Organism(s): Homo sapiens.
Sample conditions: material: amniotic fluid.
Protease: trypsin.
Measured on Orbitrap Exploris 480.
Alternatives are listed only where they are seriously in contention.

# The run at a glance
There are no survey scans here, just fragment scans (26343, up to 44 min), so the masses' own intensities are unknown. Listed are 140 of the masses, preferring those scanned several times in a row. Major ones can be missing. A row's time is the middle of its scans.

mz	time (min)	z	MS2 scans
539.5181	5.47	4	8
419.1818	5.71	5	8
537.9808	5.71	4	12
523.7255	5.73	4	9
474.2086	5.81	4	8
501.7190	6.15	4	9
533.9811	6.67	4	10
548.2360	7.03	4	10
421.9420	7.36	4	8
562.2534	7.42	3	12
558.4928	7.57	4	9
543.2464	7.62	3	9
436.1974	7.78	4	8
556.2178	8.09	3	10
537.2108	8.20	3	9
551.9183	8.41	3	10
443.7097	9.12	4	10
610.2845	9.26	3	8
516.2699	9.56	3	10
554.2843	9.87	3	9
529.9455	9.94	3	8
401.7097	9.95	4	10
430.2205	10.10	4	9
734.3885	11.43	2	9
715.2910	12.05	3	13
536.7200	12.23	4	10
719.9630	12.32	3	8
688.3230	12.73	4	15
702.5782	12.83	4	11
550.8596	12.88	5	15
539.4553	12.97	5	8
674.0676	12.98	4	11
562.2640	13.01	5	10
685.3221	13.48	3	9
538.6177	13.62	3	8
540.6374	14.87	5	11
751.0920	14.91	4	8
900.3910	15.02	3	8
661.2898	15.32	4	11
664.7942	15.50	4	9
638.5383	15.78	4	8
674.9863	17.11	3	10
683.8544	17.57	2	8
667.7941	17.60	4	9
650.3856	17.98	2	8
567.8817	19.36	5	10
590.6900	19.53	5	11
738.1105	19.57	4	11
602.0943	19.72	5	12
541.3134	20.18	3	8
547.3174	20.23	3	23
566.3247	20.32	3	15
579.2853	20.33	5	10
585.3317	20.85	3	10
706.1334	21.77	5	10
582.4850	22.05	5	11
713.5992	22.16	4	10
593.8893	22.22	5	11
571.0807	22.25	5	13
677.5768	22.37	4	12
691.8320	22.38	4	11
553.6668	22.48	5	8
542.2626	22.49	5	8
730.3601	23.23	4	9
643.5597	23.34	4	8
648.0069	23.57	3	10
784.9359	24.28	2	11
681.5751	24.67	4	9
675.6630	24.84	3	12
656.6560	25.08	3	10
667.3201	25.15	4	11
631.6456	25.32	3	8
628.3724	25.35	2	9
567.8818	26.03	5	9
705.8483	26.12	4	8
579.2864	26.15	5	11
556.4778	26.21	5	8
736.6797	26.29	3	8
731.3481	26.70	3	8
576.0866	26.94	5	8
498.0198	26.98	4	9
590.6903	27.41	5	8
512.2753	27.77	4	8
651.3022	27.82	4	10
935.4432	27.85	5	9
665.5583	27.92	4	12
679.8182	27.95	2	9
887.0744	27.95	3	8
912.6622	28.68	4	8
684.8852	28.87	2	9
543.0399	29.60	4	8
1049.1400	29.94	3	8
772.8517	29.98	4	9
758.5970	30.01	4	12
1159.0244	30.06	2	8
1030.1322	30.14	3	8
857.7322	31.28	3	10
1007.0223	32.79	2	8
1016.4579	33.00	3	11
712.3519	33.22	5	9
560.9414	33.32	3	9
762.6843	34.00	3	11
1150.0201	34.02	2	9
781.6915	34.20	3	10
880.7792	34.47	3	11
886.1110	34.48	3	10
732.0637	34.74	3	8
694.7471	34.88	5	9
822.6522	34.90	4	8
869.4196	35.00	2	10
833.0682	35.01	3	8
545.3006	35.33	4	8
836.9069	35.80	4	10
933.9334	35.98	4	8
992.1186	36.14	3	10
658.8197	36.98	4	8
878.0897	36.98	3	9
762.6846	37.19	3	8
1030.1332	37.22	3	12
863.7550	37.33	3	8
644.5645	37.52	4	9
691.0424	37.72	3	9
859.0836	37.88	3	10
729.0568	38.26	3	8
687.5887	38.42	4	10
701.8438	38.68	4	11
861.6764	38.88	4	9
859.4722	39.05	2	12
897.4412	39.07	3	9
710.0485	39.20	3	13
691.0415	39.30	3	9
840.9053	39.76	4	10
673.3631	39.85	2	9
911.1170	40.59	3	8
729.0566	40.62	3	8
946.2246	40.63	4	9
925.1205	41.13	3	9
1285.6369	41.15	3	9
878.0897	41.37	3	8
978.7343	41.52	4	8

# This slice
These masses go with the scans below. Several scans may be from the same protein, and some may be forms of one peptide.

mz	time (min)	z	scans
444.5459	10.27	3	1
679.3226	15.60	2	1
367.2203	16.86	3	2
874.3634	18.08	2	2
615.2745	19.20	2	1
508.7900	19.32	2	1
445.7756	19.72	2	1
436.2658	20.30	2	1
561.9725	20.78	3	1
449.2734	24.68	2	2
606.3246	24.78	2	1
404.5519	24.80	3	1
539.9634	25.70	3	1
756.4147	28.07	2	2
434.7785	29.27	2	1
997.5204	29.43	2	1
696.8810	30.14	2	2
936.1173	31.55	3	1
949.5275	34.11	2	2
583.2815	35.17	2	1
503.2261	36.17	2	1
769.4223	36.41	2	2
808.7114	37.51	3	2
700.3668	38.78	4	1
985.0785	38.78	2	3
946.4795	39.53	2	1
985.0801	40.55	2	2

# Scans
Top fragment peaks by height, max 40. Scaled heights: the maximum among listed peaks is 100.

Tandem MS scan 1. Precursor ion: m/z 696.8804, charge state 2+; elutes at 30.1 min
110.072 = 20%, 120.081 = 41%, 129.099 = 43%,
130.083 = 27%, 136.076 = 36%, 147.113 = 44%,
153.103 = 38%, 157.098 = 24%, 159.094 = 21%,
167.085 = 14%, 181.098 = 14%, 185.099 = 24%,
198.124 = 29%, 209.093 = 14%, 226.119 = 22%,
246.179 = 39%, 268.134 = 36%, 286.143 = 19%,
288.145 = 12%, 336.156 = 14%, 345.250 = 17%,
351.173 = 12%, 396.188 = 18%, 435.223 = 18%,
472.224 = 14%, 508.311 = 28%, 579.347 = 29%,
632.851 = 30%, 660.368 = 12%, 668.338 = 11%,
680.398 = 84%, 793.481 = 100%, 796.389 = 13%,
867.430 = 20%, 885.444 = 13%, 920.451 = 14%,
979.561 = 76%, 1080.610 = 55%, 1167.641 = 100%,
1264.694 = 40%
Peptide candidates:
#1 (+57.02)-APSTWLTAYVVK - favoured, 80%
Source protein: Complement C3 (C3, P01024), if the peptide is right
Annotated peaks: 793.481 is y7; 1167.641 is y10; 680.398 is y6; 979.561 is y8; 1080.610 is y9; 147.113 is y1; 1264.694 is y11; 246.179 is y2; 136.076 is imm. Y; 632.851 is y11++; 198.124 is a2; 579.347 is y5; 508.311 is y4; 226.119 is b2; 159.094 is imm. W; 867.430 is b8-H2O; 435.223 is int(TAYV); 396.188 is b4-H2O; 345.250 is y3; 336.156 is int(TAY); 885.444 is b8

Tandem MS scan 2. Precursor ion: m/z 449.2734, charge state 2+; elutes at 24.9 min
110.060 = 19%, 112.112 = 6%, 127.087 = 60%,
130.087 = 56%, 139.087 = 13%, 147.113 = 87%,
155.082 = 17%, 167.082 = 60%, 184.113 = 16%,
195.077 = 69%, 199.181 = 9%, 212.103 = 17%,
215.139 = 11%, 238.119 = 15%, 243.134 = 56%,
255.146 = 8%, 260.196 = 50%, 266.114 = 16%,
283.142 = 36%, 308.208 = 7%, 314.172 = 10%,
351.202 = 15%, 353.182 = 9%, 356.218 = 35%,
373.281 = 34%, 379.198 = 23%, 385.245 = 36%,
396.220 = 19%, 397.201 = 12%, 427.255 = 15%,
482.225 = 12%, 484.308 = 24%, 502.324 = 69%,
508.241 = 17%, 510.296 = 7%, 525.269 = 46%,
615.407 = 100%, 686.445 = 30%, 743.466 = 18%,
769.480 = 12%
Peptide candidates:
#1 (+26.02)-QGALELIK - probable, 90%
Source protein: Complement C3 (C3, P01024)
Annotated peaks: 615.407 is y5; 147.113 is y1; 195.077 is b2-NH3; 502.324 is y4; 127.087 is a1; 130.087 is y1-NH3; 243.134 is int(LE); 260.196 is y2; 525.269 is b5; 283.142 is b3; 356.218 is int(LEL); 373.281 is y3; 686.445 is y6; 484.308 is y4-H2O; 379.198 is b4-NH3; 396.220 is b4; 743.466 is y7; 155.082 is b1; 212.103 is b2; 508.241 is b5-NH3; 266.114 is b3-NH3; 427.255 is int(ALEL); 215.139 is int(LE-CO); 314.172 is int(ALE); 255.146 is a3; 308.208 is y5++

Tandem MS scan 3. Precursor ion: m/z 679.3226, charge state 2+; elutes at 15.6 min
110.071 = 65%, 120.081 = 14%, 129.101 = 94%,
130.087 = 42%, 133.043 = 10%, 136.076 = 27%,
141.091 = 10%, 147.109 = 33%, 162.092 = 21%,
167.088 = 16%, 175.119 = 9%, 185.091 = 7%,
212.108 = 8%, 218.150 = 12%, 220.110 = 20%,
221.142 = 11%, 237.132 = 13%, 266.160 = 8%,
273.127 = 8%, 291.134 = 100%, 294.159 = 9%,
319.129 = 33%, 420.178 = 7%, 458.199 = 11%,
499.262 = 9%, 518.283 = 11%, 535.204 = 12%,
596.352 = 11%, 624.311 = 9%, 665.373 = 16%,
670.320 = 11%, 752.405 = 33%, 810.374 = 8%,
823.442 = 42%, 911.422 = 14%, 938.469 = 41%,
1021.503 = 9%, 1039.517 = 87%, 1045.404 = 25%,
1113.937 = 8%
Peptide candidates:
#1 (+26.02)-EYTDASFTNRK - probable, 85%
Source protein: Ceruloplasmin (CP, P00450)
Annotated peaks: 291.134 is a2; 129.101 is y1-H2O; 1039.517 is y9; 823.442 is y7; 130.087 is y1-NH3; 938.469 is y8; 752.405 is y6; 319.129 is b2; 136.076 is imm. Y; 665.373 is y5; 120.081 is imm. F; 535.204 is b4; 670.320 is p-H2O++; 1021.503 is y9-H2O; 420.178 is b3

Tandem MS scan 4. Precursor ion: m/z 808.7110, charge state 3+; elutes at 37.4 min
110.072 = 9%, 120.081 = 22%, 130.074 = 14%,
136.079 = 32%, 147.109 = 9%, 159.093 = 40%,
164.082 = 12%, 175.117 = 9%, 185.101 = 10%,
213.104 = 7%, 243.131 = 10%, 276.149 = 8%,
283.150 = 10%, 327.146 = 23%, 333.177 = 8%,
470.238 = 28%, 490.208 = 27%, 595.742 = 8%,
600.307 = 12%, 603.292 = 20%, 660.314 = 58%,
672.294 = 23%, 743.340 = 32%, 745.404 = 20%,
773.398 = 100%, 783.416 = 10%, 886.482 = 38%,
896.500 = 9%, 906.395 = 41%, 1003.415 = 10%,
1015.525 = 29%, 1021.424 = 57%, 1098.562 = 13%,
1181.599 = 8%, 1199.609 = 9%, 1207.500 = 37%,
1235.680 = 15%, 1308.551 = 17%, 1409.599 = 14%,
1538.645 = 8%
Peptide candidates:
#1 (+26.02)-HYYIGIIETTWDYASDHGEK - probable, 85%
Source protein: Ceruloplasmin (CP, P00450)
Annotated peaks: 773.398 is b6; 660.314 is b5; 1021.424 is y9; 906.395 is y8; 159.093 is imm. W; 886.482 is b7; 1207.500 is y10; 1015.525 is b8; 470.238 is y4; 490.208 is b3; 672.294 is y6; 327.146 is b2; 745.404 is a6; 603.292 is b4; 1308.551 is y11; 1409.599 is y12; 1098.562 is b9-H2O; 600.307 is b10-H2O++; 164.082 is b1; 1003.415 is y9-H2O; 110.072 is imm. H; 1199.609 is b10-H2O; 595.742 is y10-NH3++; 333.177 is y3; 1538.645 is y13

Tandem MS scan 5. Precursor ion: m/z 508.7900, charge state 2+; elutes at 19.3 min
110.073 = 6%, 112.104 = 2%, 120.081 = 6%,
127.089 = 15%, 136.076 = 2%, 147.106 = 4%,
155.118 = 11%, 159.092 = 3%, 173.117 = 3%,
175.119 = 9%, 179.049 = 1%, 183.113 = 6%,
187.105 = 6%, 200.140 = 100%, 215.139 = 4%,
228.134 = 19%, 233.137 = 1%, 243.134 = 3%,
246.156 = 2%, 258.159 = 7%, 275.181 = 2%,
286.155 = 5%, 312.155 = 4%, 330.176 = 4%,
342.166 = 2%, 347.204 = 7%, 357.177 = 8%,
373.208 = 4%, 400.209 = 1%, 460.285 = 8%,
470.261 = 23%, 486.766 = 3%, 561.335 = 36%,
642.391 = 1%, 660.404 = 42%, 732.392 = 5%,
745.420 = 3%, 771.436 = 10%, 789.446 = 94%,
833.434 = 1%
Peptide candidates:
#1 (+57.02)-GLEVTITAR - favoured, 70%
Source protein: Complement C3 (C3, P01024), if the peptide is right
Annotated peaks: 200.140 is a2; 789.446 is y7; 660.404 is y6; 561.335 is y5; 228.134 is b2; 175.119 is y1; 460.285 is y4; 357.177 is b3; 347.204 is y3; 215.139 is int(TI); 330.176 is y3-NH3; 243.134 is int(LE); 246.156 is y2; 642.391 is y6-H2O

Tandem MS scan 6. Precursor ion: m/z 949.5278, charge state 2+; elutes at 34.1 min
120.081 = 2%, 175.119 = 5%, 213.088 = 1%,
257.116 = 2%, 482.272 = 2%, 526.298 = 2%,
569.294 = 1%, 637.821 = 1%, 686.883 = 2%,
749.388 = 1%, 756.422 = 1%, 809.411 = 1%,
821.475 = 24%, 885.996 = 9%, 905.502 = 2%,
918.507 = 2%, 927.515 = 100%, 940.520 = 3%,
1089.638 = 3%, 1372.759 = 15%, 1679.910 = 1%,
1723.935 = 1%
Peptide candidates:
#1 (+26.02)-TELRPGETLNVNFLLR - outside chance, 35%
Source protein: Complement C3 (C3, P01024), if the peptide is right
Annotated peaks: 821.475 is y14++; 1372.759 is y12; 885.996 is y15++; 175.119 is y1; 940.520 is p-H2O++; 1089.638 is y9; 120.081 is imm. F; 257.116 is b2; 686.883 is y12++; 526.298 is b4; 569.294 is b10++; 749.388 is b13++; 1723.935 is b15; 756.422 is y13-NH3++; 809.411 is b7

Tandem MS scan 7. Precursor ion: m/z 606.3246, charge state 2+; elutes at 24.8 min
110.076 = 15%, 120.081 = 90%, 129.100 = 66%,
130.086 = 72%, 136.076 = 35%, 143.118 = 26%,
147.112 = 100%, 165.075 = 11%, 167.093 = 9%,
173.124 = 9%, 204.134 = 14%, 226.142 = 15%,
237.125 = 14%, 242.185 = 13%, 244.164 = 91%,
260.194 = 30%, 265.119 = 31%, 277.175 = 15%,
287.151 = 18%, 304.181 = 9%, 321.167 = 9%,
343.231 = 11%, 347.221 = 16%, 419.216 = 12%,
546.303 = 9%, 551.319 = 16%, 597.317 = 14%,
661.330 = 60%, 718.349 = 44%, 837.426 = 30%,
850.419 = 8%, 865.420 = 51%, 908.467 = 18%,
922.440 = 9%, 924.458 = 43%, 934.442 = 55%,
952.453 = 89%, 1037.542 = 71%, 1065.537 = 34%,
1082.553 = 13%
Peptide candidates:
#1 FRIEDGFSLK - secure, 99%
Source protein: Antithrombin-III (SERPINC1, P01008)
Annotated peaks: 147.112 is y1; 120.081 is imm. F; 952.453 is b8; 130.086 is y1-NH3; 1037.542 is a9; 661.330 is b5; 934.442 is b8-H2O; 865.420 is b7; 718.349 is b6; 924.458 is a8; 1065.537 is b9; 260.194 is y2; 837.426 is a7; 908.467 is y8; 287.151 is b2-NH3; 551.319 is y5; 597.317 is p-H2O++; 242.185 is y2-H2O; 546.303 is b4

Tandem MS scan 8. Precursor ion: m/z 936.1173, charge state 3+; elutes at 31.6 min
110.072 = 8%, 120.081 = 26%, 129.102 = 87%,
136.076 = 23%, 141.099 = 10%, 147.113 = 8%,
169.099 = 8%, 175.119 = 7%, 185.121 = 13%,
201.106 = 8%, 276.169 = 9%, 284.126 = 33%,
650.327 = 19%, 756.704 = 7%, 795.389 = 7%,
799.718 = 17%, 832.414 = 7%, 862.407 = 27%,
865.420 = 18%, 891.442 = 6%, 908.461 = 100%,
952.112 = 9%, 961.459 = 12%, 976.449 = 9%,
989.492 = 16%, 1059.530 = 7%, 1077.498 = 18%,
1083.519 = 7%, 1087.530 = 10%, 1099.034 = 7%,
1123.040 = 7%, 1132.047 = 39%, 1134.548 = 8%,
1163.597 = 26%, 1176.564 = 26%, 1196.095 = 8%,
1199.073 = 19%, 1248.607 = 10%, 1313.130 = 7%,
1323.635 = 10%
Peptide candidates:
#1 YFK(+57.02)PGMPFDLMVFVTNPDGSPAYR - outside chance, 20%
#2 (+57.02)-YFKPGMPFDLMVFVTNPDGSPAYR - outside chance, 10%
Source protein: Complement C3 (C3, P01024), if the peptide is right
Annotated peaks, assuming the first: 862.407 is y8; 120.081 is imm. F; 1176.564 is y11; 136.076 is imm. Y; 650.327 is b5; 1077.498 is y10; 1248.607 is y22++; 1323.635 is y12; 976.449 is y9; 175.119 is y1; 1313.130 is y23-H2O++

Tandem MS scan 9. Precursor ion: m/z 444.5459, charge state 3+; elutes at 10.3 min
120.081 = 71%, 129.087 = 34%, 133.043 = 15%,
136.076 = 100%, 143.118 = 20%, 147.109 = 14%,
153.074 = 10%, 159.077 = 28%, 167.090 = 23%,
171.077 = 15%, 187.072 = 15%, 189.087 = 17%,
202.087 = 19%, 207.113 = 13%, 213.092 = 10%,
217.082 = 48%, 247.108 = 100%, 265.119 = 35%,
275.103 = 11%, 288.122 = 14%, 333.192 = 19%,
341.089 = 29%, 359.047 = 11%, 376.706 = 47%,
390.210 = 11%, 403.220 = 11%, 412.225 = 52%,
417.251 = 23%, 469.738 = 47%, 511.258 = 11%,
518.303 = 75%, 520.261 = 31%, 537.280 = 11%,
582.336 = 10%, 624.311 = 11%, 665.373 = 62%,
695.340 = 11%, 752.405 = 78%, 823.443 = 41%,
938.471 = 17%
Relative to scan 3, the neutral mass is about 26.01 Da lighter. Recurring here: scan 3's y5, y6, y7 and y8.
Peptide candidates:
#1 EYTDASFTNRK - secure, 99%
Source protein: Ceruloplasmin (CP, P00450)
Annotated peaks: 136.076 is imm. Y; 752.405 is y6; 518.303 is y4; 120.081 is imm. F; 665.373 is y5; 412.225 is y7++; 217.082 is int(TD); 376.706 is y6++; 469.738 is y8++; 823.443 is y7; 265.119 is a2; 520.261 is y9++; 159.077 is int(AS); 333.192 is y5++; 938.471 is y8; 189.087 is int(TD-CO); 187.072 is int(DA); 511.258 is y9-H2O++; 403.220 is y7-H2O++; 275.103 is b2-H2O

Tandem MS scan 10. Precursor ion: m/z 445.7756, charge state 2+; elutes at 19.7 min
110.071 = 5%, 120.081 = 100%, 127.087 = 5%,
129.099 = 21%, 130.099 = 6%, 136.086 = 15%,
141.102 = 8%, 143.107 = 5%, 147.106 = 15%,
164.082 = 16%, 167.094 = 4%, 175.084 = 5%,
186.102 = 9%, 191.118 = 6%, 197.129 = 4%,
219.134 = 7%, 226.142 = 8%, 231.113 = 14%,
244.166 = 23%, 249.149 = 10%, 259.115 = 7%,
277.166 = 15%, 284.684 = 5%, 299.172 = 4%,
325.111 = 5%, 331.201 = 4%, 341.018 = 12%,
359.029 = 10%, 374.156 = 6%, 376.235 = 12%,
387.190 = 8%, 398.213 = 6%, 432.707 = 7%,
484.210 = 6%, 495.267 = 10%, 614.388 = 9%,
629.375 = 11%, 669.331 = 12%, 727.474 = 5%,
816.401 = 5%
Peptide candidates:
#1 (+26.02)-HLVALSPK - probable, 85%
Source protein: Corticosteroid-binding globulin (SERPINA6, P08185)
Annotated peaks: 244.166 is y2; 164.082 is b1; 136.086 is a1; 277.166 is b2; 376.235 is b3; 629.375 is b6-H2O; 614.388 is y6; 110.071 is imm. H; 727.474 is y7; 331.201 is y3

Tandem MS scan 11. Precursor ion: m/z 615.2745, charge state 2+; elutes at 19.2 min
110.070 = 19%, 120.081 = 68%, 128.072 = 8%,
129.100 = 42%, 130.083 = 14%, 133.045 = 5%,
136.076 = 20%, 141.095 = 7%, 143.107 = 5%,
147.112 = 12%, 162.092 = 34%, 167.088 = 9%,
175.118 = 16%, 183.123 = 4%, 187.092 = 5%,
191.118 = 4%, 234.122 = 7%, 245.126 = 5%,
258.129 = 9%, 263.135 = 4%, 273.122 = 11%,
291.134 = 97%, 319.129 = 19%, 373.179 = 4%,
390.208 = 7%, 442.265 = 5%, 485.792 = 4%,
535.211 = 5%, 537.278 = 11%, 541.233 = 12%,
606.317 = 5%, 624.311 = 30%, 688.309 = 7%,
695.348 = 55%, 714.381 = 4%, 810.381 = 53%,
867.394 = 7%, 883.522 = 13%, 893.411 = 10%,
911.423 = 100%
Against scan 3, the neutral mass is about 128.10 Da lighter. Shared peaks include scan 3's b2. Shifted by that mass: that scan's y5 to 537.278 (y4 here), y6 to 624.311 (y5 here), y7 to 695.348 (y6 here), y8 to 810.381 (y7 here), y9 to 911.423 (y8 here).
Peptide candidates:
#1 (+26.02)-EYTDASFTNR - probable, 85%
Source protein: Ceruloplasmin (CP, P00450)
Annotated peaks: 911.423 is y8; 291.134 is a2; 120.081 is imm. F; 695.348 is y6; 810.381 is y7; 624.311 is y5; 136.076 is imm. Y; 319.129 is b2; 175.118 is y1; 537.278 is y4; 893.411 is y8-H2O; 128.072 is a1; 390.208 is y3; 373.179 is y3-NH3

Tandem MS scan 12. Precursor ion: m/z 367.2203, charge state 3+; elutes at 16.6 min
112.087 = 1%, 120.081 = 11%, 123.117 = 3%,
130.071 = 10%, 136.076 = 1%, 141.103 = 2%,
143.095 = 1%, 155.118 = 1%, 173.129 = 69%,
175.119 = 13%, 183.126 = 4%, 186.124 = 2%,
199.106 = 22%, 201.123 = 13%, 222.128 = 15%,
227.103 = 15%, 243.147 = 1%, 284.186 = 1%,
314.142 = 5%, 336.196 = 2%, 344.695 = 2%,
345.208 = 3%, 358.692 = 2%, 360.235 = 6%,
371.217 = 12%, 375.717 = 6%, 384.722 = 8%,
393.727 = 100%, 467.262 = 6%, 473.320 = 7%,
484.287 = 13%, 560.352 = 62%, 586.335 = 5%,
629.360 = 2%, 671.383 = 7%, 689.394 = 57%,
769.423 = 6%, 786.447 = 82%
Peptide candidates:
#1 ISLPESLK(+57.02)R - probable, 90%
Source protein: Complement C3 (C3, P01024)
Annotated peaks: 393.727 is y6++; 786.447 is y6; 173.129 is a2; 560.352 is y4; 689.394 is y5; 199.106 is int(PE-CO); 227.103 is int(PE); 175.119 is y1; 201.123 is b2; 384.722 is y6-H2O++; 671.383 is y5-H2O; 473.320 is y3; 360.235 is y2; 769.423 is y6-NH3; 336.196 is y5-H2O++; 112.087 is imm. R-NH3

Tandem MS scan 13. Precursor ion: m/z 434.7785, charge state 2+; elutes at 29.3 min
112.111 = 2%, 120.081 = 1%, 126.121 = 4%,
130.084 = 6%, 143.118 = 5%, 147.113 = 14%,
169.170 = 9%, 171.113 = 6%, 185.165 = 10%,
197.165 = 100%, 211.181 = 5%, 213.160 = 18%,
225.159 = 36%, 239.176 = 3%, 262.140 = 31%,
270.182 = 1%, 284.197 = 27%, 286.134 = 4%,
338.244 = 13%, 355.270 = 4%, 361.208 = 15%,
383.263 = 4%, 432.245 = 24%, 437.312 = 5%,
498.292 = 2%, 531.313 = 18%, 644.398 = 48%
Peptide candidates:
#1 (+26.02)-VVLVAVDK - probable, 85%
Source protein: Complement C3 (C3, P01024)
Annotated peaks: 197.165 is a2; 644.398 is y6; 225.159 is b2; 262.140 is y2; 284.197 is int(LVA); 432.245 is y4; 531.313 is y5; 213.160 is int(VL); 361.208 is y3; 147.113 is y1; 338.244 is b3; 185.165 is int(VL-CO); 130.084 is y1-NH3; 171.113 is int(VA); 437.312 is b4; 143.118 is int(VA-CO); 383.263 is int(VLVA); 270.182 is int(VAV)

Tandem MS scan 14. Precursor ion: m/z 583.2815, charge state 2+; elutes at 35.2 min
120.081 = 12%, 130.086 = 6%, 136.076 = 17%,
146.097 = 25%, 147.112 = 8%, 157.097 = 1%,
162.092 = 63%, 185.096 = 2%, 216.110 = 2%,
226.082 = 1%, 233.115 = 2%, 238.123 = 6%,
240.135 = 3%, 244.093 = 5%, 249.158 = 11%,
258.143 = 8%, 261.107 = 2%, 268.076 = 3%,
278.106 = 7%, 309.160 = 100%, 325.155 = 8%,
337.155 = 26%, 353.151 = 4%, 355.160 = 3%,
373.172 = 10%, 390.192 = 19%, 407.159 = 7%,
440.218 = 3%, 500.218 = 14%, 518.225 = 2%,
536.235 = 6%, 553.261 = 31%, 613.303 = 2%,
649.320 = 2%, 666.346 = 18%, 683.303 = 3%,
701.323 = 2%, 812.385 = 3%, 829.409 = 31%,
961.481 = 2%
Peptide candidates:
#1 (+26.02)-FYYIYNEK - probable, 85%
Source protein: Complement C3 (C3, P01024)
Annotated peaks: 309.160 is a2; 829.409 is y6; 553.261 is y4; 337.155 is b2; 146.097 is a1; 666.346 is y5; 136.076 is imm. Y; 500.218 is b3; 120.081 is imm. F; 373.172 is y3-NH3; 258.143 is y2-H2O; 147.112 is y1; 407.159 is int(YNE); 130.086 is y1-NH3; 536.235 is y4-NH3; 244.093 is int(NE); 812.385 is y6-NH3; 440.218 is int(YYI); 613.303 is b4; 649.320 is y5-NH3; 226.082 is int(NE-H2O)

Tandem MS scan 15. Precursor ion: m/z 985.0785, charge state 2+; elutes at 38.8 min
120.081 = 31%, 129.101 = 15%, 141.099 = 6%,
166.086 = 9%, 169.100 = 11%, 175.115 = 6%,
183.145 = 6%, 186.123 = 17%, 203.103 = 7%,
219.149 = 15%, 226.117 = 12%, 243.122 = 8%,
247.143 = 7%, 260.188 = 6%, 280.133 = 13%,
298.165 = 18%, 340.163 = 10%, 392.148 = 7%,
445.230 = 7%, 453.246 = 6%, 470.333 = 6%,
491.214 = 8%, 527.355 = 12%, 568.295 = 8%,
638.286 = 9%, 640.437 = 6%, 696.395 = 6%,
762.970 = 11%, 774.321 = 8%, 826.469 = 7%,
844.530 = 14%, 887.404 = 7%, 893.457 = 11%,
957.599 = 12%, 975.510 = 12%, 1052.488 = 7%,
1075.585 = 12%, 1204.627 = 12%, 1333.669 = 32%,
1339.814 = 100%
Peptide candidates:
#1 TTIEK(+57.02)PVWLGFLGPIIK - favoured, 75%
Source protein: Ceruloplasmin (CP, P00450), if the peptide is right
Annotated peaks: 1339.814 is y12; 120.081 is imm. F; 129.101 is y1-H2O; 844.530 is y8; 527.355 is y5; 762.970 is y13++; 826.469 is b7; 445.230 is b4; 203.103 is b2; 470.333 is y4; 640.437 is y6

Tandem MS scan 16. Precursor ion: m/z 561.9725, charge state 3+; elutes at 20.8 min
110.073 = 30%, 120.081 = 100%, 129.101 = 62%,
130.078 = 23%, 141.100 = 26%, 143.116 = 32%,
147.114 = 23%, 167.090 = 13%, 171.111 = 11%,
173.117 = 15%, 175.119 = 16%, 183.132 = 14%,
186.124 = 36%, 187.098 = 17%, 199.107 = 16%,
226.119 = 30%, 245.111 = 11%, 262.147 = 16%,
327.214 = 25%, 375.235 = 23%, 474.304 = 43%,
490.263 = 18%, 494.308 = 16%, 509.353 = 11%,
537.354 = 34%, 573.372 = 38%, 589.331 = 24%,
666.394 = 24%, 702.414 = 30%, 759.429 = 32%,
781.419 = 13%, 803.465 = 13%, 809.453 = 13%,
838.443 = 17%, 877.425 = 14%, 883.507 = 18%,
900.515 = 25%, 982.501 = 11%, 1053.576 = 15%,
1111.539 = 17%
Peptide candidates:
#1 (+57.02)-RIPIEDGSGEVVLSR - favoured, 65%
Source protein: Complement C3 (C3, P01024), if the peptide is right
Annotated peaks: 474.304 is y4; 573.372 is y5; 537.354 is b4; 759.429 is y7; 702.414 is y6; 327.214 is b2; 666.394 is b5; 375.235 is y3; 1111.539 is b10; 838.443 is b7; 175.119 is y1; 781.419 is b6; 509.353 is a4; 982.501 is b9

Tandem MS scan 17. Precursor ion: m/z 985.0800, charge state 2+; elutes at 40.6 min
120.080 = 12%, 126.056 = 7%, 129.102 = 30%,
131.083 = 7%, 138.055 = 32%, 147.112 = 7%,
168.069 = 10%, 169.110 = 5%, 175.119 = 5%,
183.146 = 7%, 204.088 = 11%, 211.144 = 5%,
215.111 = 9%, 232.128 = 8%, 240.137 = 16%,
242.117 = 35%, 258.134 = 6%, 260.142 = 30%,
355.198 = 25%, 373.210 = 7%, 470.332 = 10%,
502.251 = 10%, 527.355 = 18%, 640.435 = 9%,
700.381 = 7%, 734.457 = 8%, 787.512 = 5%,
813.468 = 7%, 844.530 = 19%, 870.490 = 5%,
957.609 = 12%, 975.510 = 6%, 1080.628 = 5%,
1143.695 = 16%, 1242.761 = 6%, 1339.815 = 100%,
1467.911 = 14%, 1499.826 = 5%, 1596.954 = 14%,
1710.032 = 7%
Peptide candidates:
#1 (+57.02)-TTIEKPVWLGFLGPIIK - favoured, 70%
Source protein: Ceruloplasmin (CP, P00450), if the peptide is right
Annotated peaks: 1339.815 is y12; 242.117 is b2-H2O; 129.102 is y1-H2O; 355.198 is b3-H2O; 844.530 is y8; 527.355 is y5; 1143.695 is y10; 1467.911 is y13; 1596.954 is y14; 120.080 is imm. F; 957.609 is y9; 470.332 is y4; 502.251 is b4; 640.435 is y6; 734.457 is y13++; 232.128 is a2; 131.083 is a1; 147.112 is y1; 1710.032 is y15; 700.381 is int(PVWLGF); 373.210 is b3; 1242.761 is y11; 1499.826 is b13; 787.512 is y7; 211.144 is int(PI)

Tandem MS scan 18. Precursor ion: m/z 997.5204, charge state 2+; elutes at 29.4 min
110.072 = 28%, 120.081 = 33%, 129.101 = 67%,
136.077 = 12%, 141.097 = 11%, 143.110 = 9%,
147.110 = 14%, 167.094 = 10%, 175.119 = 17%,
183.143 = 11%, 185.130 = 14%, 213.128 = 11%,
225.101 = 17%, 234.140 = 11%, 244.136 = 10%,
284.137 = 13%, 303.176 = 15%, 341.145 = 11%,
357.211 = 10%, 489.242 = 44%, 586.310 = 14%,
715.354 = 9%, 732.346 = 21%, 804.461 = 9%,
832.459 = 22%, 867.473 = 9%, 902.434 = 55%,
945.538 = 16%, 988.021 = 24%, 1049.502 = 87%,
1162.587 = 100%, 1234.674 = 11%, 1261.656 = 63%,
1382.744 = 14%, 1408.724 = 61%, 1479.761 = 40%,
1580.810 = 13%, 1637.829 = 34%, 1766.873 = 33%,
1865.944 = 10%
Peptide candidates:
#1 KVEGTAFVIFGIQDGEQR - secure, 99%
Source protein: Complement C3 (C3, P01024)
Annotated peaks: 1162.587 is y10; 1049.502 is y9; 1261.656 is y11; 1408.724 is y12; 902.434 is y8; 489.242 is y4; 1479.761 is y13; 1637.829 is y15; 1766.873 is y16; 120.081 is imm. F; 832.459 is b8; 175.119 is y1; 945.538 is b9; 303.176 is y2; 1580.810 is y14; 1865.944 is y17; 357.211 is b3; 804.461 is a8

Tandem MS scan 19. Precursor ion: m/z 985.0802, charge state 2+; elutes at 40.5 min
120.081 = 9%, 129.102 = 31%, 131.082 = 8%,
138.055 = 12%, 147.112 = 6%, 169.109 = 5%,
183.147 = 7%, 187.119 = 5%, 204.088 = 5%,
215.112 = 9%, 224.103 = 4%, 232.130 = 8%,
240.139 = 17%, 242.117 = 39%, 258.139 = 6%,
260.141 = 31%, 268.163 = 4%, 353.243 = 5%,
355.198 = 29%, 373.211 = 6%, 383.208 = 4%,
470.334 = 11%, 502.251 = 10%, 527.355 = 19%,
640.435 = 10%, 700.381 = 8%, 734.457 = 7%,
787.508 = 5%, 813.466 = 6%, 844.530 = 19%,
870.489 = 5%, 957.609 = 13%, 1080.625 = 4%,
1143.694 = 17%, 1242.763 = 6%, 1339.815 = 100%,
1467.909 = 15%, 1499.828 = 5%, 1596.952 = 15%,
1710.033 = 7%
Peptide candidates:
#1 (+57.02)-TTIEKPVWLGFLGPIIK - favoured, 75%
Source protein: Ceruloplasmin (CP, P00450), if the peptide is right
Annotated peaks: 1339.815 is y12; 242.117 is b2-H2O; 129.102 is y1-H2O; 355.198 is b3-H2O; 844.530 is y8; 527.355 is y5; 1143.694 is y10; 1467.909 is y13; 1596.952 is y14; 957.609 is y9; 470.334 is y4; 502.251 is b4; 640.435 is y6; 120.081 is imm. F; 232.130 is a2; 131.082 is a1; 700.381 is int(PVWLGF); 734.457 is y13++; 1710.033 is y15; 373.211 is b3; 147.112 is y1; 1242.763 is y11; 787.508 is y7; 1499.828 is b13; 383.208 is int(PVW)

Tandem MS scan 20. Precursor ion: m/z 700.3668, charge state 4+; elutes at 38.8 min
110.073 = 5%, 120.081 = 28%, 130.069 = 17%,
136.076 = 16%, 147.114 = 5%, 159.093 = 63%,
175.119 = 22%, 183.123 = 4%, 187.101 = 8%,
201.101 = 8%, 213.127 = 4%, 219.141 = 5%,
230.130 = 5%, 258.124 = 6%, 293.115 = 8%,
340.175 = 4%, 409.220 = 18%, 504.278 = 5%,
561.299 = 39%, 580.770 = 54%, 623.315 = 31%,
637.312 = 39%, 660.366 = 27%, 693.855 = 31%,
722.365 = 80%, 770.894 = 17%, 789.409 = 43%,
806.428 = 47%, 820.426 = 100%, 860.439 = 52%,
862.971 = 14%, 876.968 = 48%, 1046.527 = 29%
Peptide candidates: unidentified

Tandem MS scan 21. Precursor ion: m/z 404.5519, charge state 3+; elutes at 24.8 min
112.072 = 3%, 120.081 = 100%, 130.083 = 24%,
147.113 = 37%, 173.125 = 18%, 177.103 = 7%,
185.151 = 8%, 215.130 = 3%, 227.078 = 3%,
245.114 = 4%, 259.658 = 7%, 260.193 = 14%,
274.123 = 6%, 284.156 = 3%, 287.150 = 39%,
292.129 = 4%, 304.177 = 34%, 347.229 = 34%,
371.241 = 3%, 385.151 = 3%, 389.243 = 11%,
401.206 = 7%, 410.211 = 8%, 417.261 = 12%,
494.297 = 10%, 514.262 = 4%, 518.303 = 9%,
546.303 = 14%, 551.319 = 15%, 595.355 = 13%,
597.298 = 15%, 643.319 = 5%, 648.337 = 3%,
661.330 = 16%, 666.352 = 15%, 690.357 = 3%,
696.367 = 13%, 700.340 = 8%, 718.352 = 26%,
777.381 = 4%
Same neutral mass as scan 7, in a different charge state and at about the same time. Shared peaks include scan 7's b4, b5, b6, y1 and y5.
Peptide candidates:
#1 FRIEDGFSLK - secure, 99%
Source protein: Antithrombin-III (SERPINC1, P01008)
Annotated peaks: 120.081 is imm. F; 287.150 is b2-NH3; 147.113 is y1; 347.229 is y3; 304.177 is b2; 718.352 is b6; 661.330 is b5; 551.319 is y5; 666.352 is y6; 546.303 is b4; 417.261 is b3; 494.297 is y4; 700.340 is b6-H2O; 643.319 is b5-H2O; 777.381 is y7-H2O; 514.262 is int(RIED); 292.129 is int(GFS); 690.357 is a6; 648.337 is y6-H2O

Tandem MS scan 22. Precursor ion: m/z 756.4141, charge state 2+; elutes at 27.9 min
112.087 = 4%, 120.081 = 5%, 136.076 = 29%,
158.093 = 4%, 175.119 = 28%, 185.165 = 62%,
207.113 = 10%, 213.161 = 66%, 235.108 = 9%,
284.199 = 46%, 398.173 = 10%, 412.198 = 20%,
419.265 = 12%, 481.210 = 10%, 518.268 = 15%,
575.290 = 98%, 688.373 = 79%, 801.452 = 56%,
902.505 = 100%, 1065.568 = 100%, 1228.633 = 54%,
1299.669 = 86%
Peptide candidates:
#1 LVAYYTLIGASGQR - secure, 99%
Source protein: Complement C3 (C3, P01024)
Annotated peaks: 902.505 is y9; 1065.568 is y10; 575.290 is y6; 1299.669 is y12; 688.373 is y7; 213.161 is b2; 185.165 is a2; 801.452 is y8; 1228.633 is y11; 284.199 is b3; 136.076 is imm. Y; 175.119 is y1; 518.268 is y5; 207.113 is int(AY-CO); 398.173 is int(AYY); 235.108 is int(AY); 158.093 is y1-NH3; 112.087 is imm. R-NH3

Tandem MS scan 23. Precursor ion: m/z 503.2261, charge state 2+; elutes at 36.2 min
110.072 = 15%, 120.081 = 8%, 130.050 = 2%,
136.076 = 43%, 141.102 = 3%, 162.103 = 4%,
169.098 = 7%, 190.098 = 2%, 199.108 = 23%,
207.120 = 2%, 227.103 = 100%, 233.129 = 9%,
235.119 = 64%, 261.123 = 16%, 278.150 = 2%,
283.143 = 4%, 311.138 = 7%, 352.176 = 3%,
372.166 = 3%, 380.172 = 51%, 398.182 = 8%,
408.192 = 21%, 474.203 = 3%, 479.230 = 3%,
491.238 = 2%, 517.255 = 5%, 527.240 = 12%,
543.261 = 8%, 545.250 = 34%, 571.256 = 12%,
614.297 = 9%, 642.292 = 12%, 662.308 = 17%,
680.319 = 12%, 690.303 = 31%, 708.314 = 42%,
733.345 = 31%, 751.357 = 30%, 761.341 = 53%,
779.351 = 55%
Peptide candidates: unassigned

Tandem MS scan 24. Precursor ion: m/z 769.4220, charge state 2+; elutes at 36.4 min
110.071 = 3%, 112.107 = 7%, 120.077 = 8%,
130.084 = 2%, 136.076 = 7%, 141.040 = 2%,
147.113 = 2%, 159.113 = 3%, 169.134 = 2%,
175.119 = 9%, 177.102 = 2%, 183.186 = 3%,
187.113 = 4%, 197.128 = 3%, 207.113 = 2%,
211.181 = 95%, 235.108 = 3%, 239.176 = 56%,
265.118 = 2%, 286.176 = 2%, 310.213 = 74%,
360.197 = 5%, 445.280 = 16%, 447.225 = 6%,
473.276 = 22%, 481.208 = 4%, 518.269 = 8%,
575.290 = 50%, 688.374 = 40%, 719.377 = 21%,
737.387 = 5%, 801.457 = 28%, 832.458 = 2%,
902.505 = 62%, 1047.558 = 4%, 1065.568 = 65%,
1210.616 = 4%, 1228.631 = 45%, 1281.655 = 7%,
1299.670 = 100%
Relative to scan 22, the neutral mass is about 26.02 Da heavier. The peaks in common include scan 22's y5, y6, y7, y8, y9, y10, y11 and y12. Shifted by that mass: scan 22's b2 to 239.176, b3 to 310.213.
Peptide candidates:
#1 (+26.02)-LVAYYTLIGASGQR - probable, 85%
Source protein: Complement C3 (C3, P01024)
Annotated peaks: 1299.670 is y12; 211.181 is a2; 310.213 is b3; 1065.568 is y10; 902.505 is y9; 239.176 is b2; 575.290 is y6; 1228.631 is y11; 688.374 is y7; 801.457 is y8; 473.276 is b4; 719.377 is b6-H2O; 445.280 is a4; 175.119 is y1; 518.269 is y5; 136.076 is imm. Y; 1281.655 is y12-H2O; 360.197 is y3; 737.387 is b6; 1047.558 is y10-H2O; 1210.616 is y11-H2O; 235.108 is int(AY); 832.458 is b7-H2O; 207.113 is int(AY-CO); 265.118 is int(YT)

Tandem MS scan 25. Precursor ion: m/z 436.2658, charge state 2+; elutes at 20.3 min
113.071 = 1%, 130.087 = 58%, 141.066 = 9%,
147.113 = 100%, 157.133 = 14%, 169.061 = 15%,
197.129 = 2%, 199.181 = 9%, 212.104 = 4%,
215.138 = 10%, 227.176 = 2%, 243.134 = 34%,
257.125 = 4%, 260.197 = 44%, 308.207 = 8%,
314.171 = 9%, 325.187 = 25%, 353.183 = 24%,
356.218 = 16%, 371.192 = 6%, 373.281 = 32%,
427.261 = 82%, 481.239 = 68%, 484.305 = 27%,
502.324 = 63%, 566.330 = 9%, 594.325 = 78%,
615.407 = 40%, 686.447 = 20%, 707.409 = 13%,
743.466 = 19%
Compared with scan 2, this peptide measures about 26.02 Da lighter. Shared peaks include scan 2's y1, y2, y3, y4, y5, y5++, y6 and y7. Shifted by that mass: scan 2's b3 to 257.125.
Peptide candidates:
#1 QGALELIK - secure, 99%
Source protein: Complement C3 (C3, P01024)
Annotated peaks: 147.113 is y1; 427.261 is p-H2O++; 594.325 is b6-H2O; 481.239 is b5-H2O; 502.324 is y4; 130.087 is y1-NH3; 260.197 is y2; 615.407 is y5; 243.134 is int(LE); 373.281 is y3; 353.183 is b4-NH3; 686.447 is y6; 743.466 is y7; 356.218 is int(LEL); 169.061 is b2-NH3; 707.409 is b7-H2O; 215.138 is int(LE-CO); 314.171 is int(ALE); 199.181 is int(LI-CO); 308.207 is y5++; 371.192 is int(GALE); 257.125 is b3; 227.176 is int(LI)

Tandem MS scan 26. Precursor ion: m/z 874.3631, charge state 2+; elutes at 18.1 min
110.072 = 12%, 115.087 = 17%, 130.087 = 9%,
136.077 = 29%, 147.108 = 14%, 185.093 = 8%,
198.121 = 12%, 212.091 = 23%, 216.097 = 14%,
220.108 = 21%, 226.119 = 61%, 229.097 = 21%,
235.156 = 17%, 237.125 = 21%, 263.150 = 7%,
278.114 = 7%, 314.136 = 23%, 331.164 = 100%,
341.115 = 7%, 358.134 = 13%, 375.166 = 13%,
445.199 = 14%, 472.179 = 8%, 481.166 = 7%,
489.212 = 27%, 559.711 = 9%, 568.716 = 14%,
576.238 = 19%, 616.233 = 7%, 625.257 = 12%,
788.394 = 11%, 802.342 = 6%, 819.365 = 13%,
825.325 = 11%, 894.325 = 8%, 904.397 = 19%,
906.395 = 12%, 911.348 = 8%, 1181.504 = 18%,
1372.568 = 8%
Peptide candidates:
#1 NNEGTYYSPNYNPQS - probable, 90%
Source protein: Ceruloplasmin (CP, P00450)
Annotated peaks: 331.164 is y3; 136.077 is imm. Y; 489.212 is int(PNYN); 314.136 is y3-NH3; 229.097 is b2; 216.097 is y2-H2O; 445.199 is y4; 375.166 is int(PNY); 358.134 is b3; 819.365 is y7; 906.395 is y8; 1372.568 is y12-H2O; 911.348 is b8-H2O; 341.115 is b3-NH3; 802.342 is y7-NH3

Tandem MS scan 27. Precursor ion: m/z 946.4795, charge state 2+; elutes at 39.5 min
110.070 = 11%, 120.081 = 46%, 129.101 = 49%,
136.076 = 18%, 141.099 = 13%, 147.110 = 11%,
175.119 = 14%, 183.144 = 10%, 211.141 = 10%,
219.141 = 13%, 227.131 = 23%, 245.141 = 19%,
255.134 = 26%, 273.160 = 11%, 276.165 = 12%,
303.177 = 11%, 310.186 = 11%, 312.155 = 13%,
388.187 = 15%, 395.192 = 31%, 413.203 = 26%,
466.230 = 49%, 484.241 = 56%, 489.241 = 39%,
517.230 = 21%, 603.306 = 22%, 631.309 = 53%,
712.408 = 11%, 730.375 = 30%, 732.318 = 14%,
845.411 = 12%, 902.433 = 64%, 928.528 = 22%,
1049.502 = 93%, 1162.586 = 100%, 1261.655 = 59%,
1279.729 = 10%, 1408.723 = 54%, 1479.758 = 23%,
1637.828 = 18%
Against scan 18, the neutral mass is about 102.08 Da lighter. Shared peaks include that scan's y4, y8, y9, y10, y11, y12, y13 and y15. Shifted by that mass: that scan's b3 to 255.134 (b2 here), b8 to 730.375 (b7 here).
Peptide candidates:
#1 (+26.02)-VEGTAFVIFGIQDGEQR - probable, 90%
Source protein: Complement C3 (C3, P01024)
Annotated peaks: 1162.586 is y10; 1049.502 is y9; 902.433 is y8; 1261.655 is y11; 484.241 is b5; 1408.723 is y12; 631.309 is b6; 466.230 is b5-H2O; 120.081 is imm. F; 489.241 is y4; 395.192 is b4-H2O; 730.375 is b7; 255.134 is b2; 413.203 is b4; 1479.758 is y13; 1637.828 is y15; 175.119 is y1; 312.155 is b3; 845.411 is y7; 303.177 is y2

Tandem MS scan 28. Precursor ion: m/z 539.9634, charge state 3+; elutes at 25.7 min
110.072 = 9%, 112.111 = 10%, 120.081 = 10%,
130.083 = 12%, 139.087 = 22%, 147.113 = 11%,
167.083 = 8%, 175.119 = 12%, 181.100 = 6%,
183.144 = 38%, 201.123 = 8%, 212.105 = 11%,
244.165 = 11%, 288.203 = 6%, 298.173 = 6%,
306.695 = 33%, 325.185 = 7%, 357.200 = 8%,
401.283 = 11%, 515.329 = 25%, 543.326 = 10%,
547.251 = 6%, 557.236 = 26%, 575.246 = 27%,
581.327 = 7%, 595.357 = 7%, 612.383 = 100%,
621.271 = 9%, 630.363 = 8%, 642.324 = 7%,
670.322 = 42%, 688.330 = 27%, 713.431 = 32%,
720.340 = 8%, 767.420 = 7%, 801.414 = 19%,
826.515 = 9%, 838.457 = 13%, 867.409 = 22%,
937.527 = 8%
Peptide candidates:
#1 (+57.02)-GPEVQLVAHSPWLK - outside chance, 35%
Source protein: Complement C4-B (C4B, P0C0L5) (or a close relative), if the peptide is right
Annotated peaks: 838.457 is y7; 212.105 is b2; 147.113 is y1; 543.326 is y4; 110.072 is imm. H; 937.527 is y8; 630.363 is y5; 581.327 is y10-NH3++; 767.420 is y6

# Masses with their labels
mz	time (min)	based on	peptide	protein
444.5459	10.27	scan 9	EYTDASFTNRK	CP
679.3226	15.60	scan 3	(+26.02)-EYTDASFTNRK	CP
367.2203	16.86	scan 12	ISLPESLK(+57.02)R	C3
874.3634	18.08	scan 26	NNEGTYYSPNYNPQS	CP
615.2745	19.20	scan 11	(+26.02)-EYTDASFTNR	CP
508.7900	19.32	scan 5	(+57.02)-GLEVTITAR (uncertain)	C3, if the peptide is right
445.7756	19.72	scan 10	(+26.02)-HLVALSPK	SERPINA6
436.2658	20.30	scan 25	QGALELIK	C3
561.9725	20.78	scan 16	(+57.02)-RIPIEDGSGEVVLSR (uncertain)	C3, if the peptide is right
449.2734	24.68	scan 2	(+26.02)-QGALELIK	C3
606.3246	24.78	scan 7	FRIEDGFSLK	SERPINC1
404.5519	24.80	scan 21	FRIEDGFSLK	SERPINC1
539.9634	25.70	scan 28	(+57.02)-GPEVQLVAHSPWLK (only a guess)	C4B (or a close relative), if the peptide is right
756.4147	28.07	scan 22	LVAYYTLIGASGQR	C3
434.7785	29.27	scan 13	(+26.02)-VVLVAVDK	C3
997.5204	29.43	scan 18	KVEGTAFVIFGIQDGEQR	C3
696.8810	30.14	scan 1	(+57.02)-APSTWLTAYVVK (uncertain)	C3, if the peptide is right
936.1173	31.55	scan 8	YFK(+57.02)PGMPFDLMVFVTNPDGSPAYR (only a guess)	C3, if the peptide is right
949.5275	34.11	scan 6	(+26.02)-TELRPGETLNVNFLLR (only a guess)	C3, if the peptide is right
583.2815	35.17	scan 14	(+26.02)-FYYIYNEK	C3
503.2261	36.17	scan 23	unknown	-
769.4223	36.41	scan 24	(+26.02)-LVAYYTLIGASGQR	C3
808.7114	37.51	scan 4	(+26.02)-HYYIGIIETTWDYASDHGEK	CP
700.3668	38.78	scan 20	unknown	-
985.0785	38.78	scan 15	TTIEK(+57.02)PVWLGFLGPIIK (uncertain)	CP, if the peptide is right
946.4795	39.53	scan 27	(+26.02)-VEGTAFVIFGIQDGEQR	C3
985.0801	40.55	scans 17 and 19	(+57.02)-TTIEKPVWLGFLGPIIK (uncertain)	CP, if the peptide is right

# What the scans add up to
- Scans 2, 12, 13, 14, 18, 22, 24, 25 and 27: 7 peptides of Complement C3 (C3, P01024). These scans cover residues 242-249, 264-290, 531-544, 593-600 and 1043-1050 of its 1663 residues. Scans 1, 5, 6, 8 and 16 may belong here too.
- Scans 3, 4, 9, 11 and 26: 4 peptides of Ceruloplasmin (CP, P00450). These scans cover residues 23-42, 427-437 and 485-499 of its 1065 residues. Scans 15, 17 and 19 may belong here too.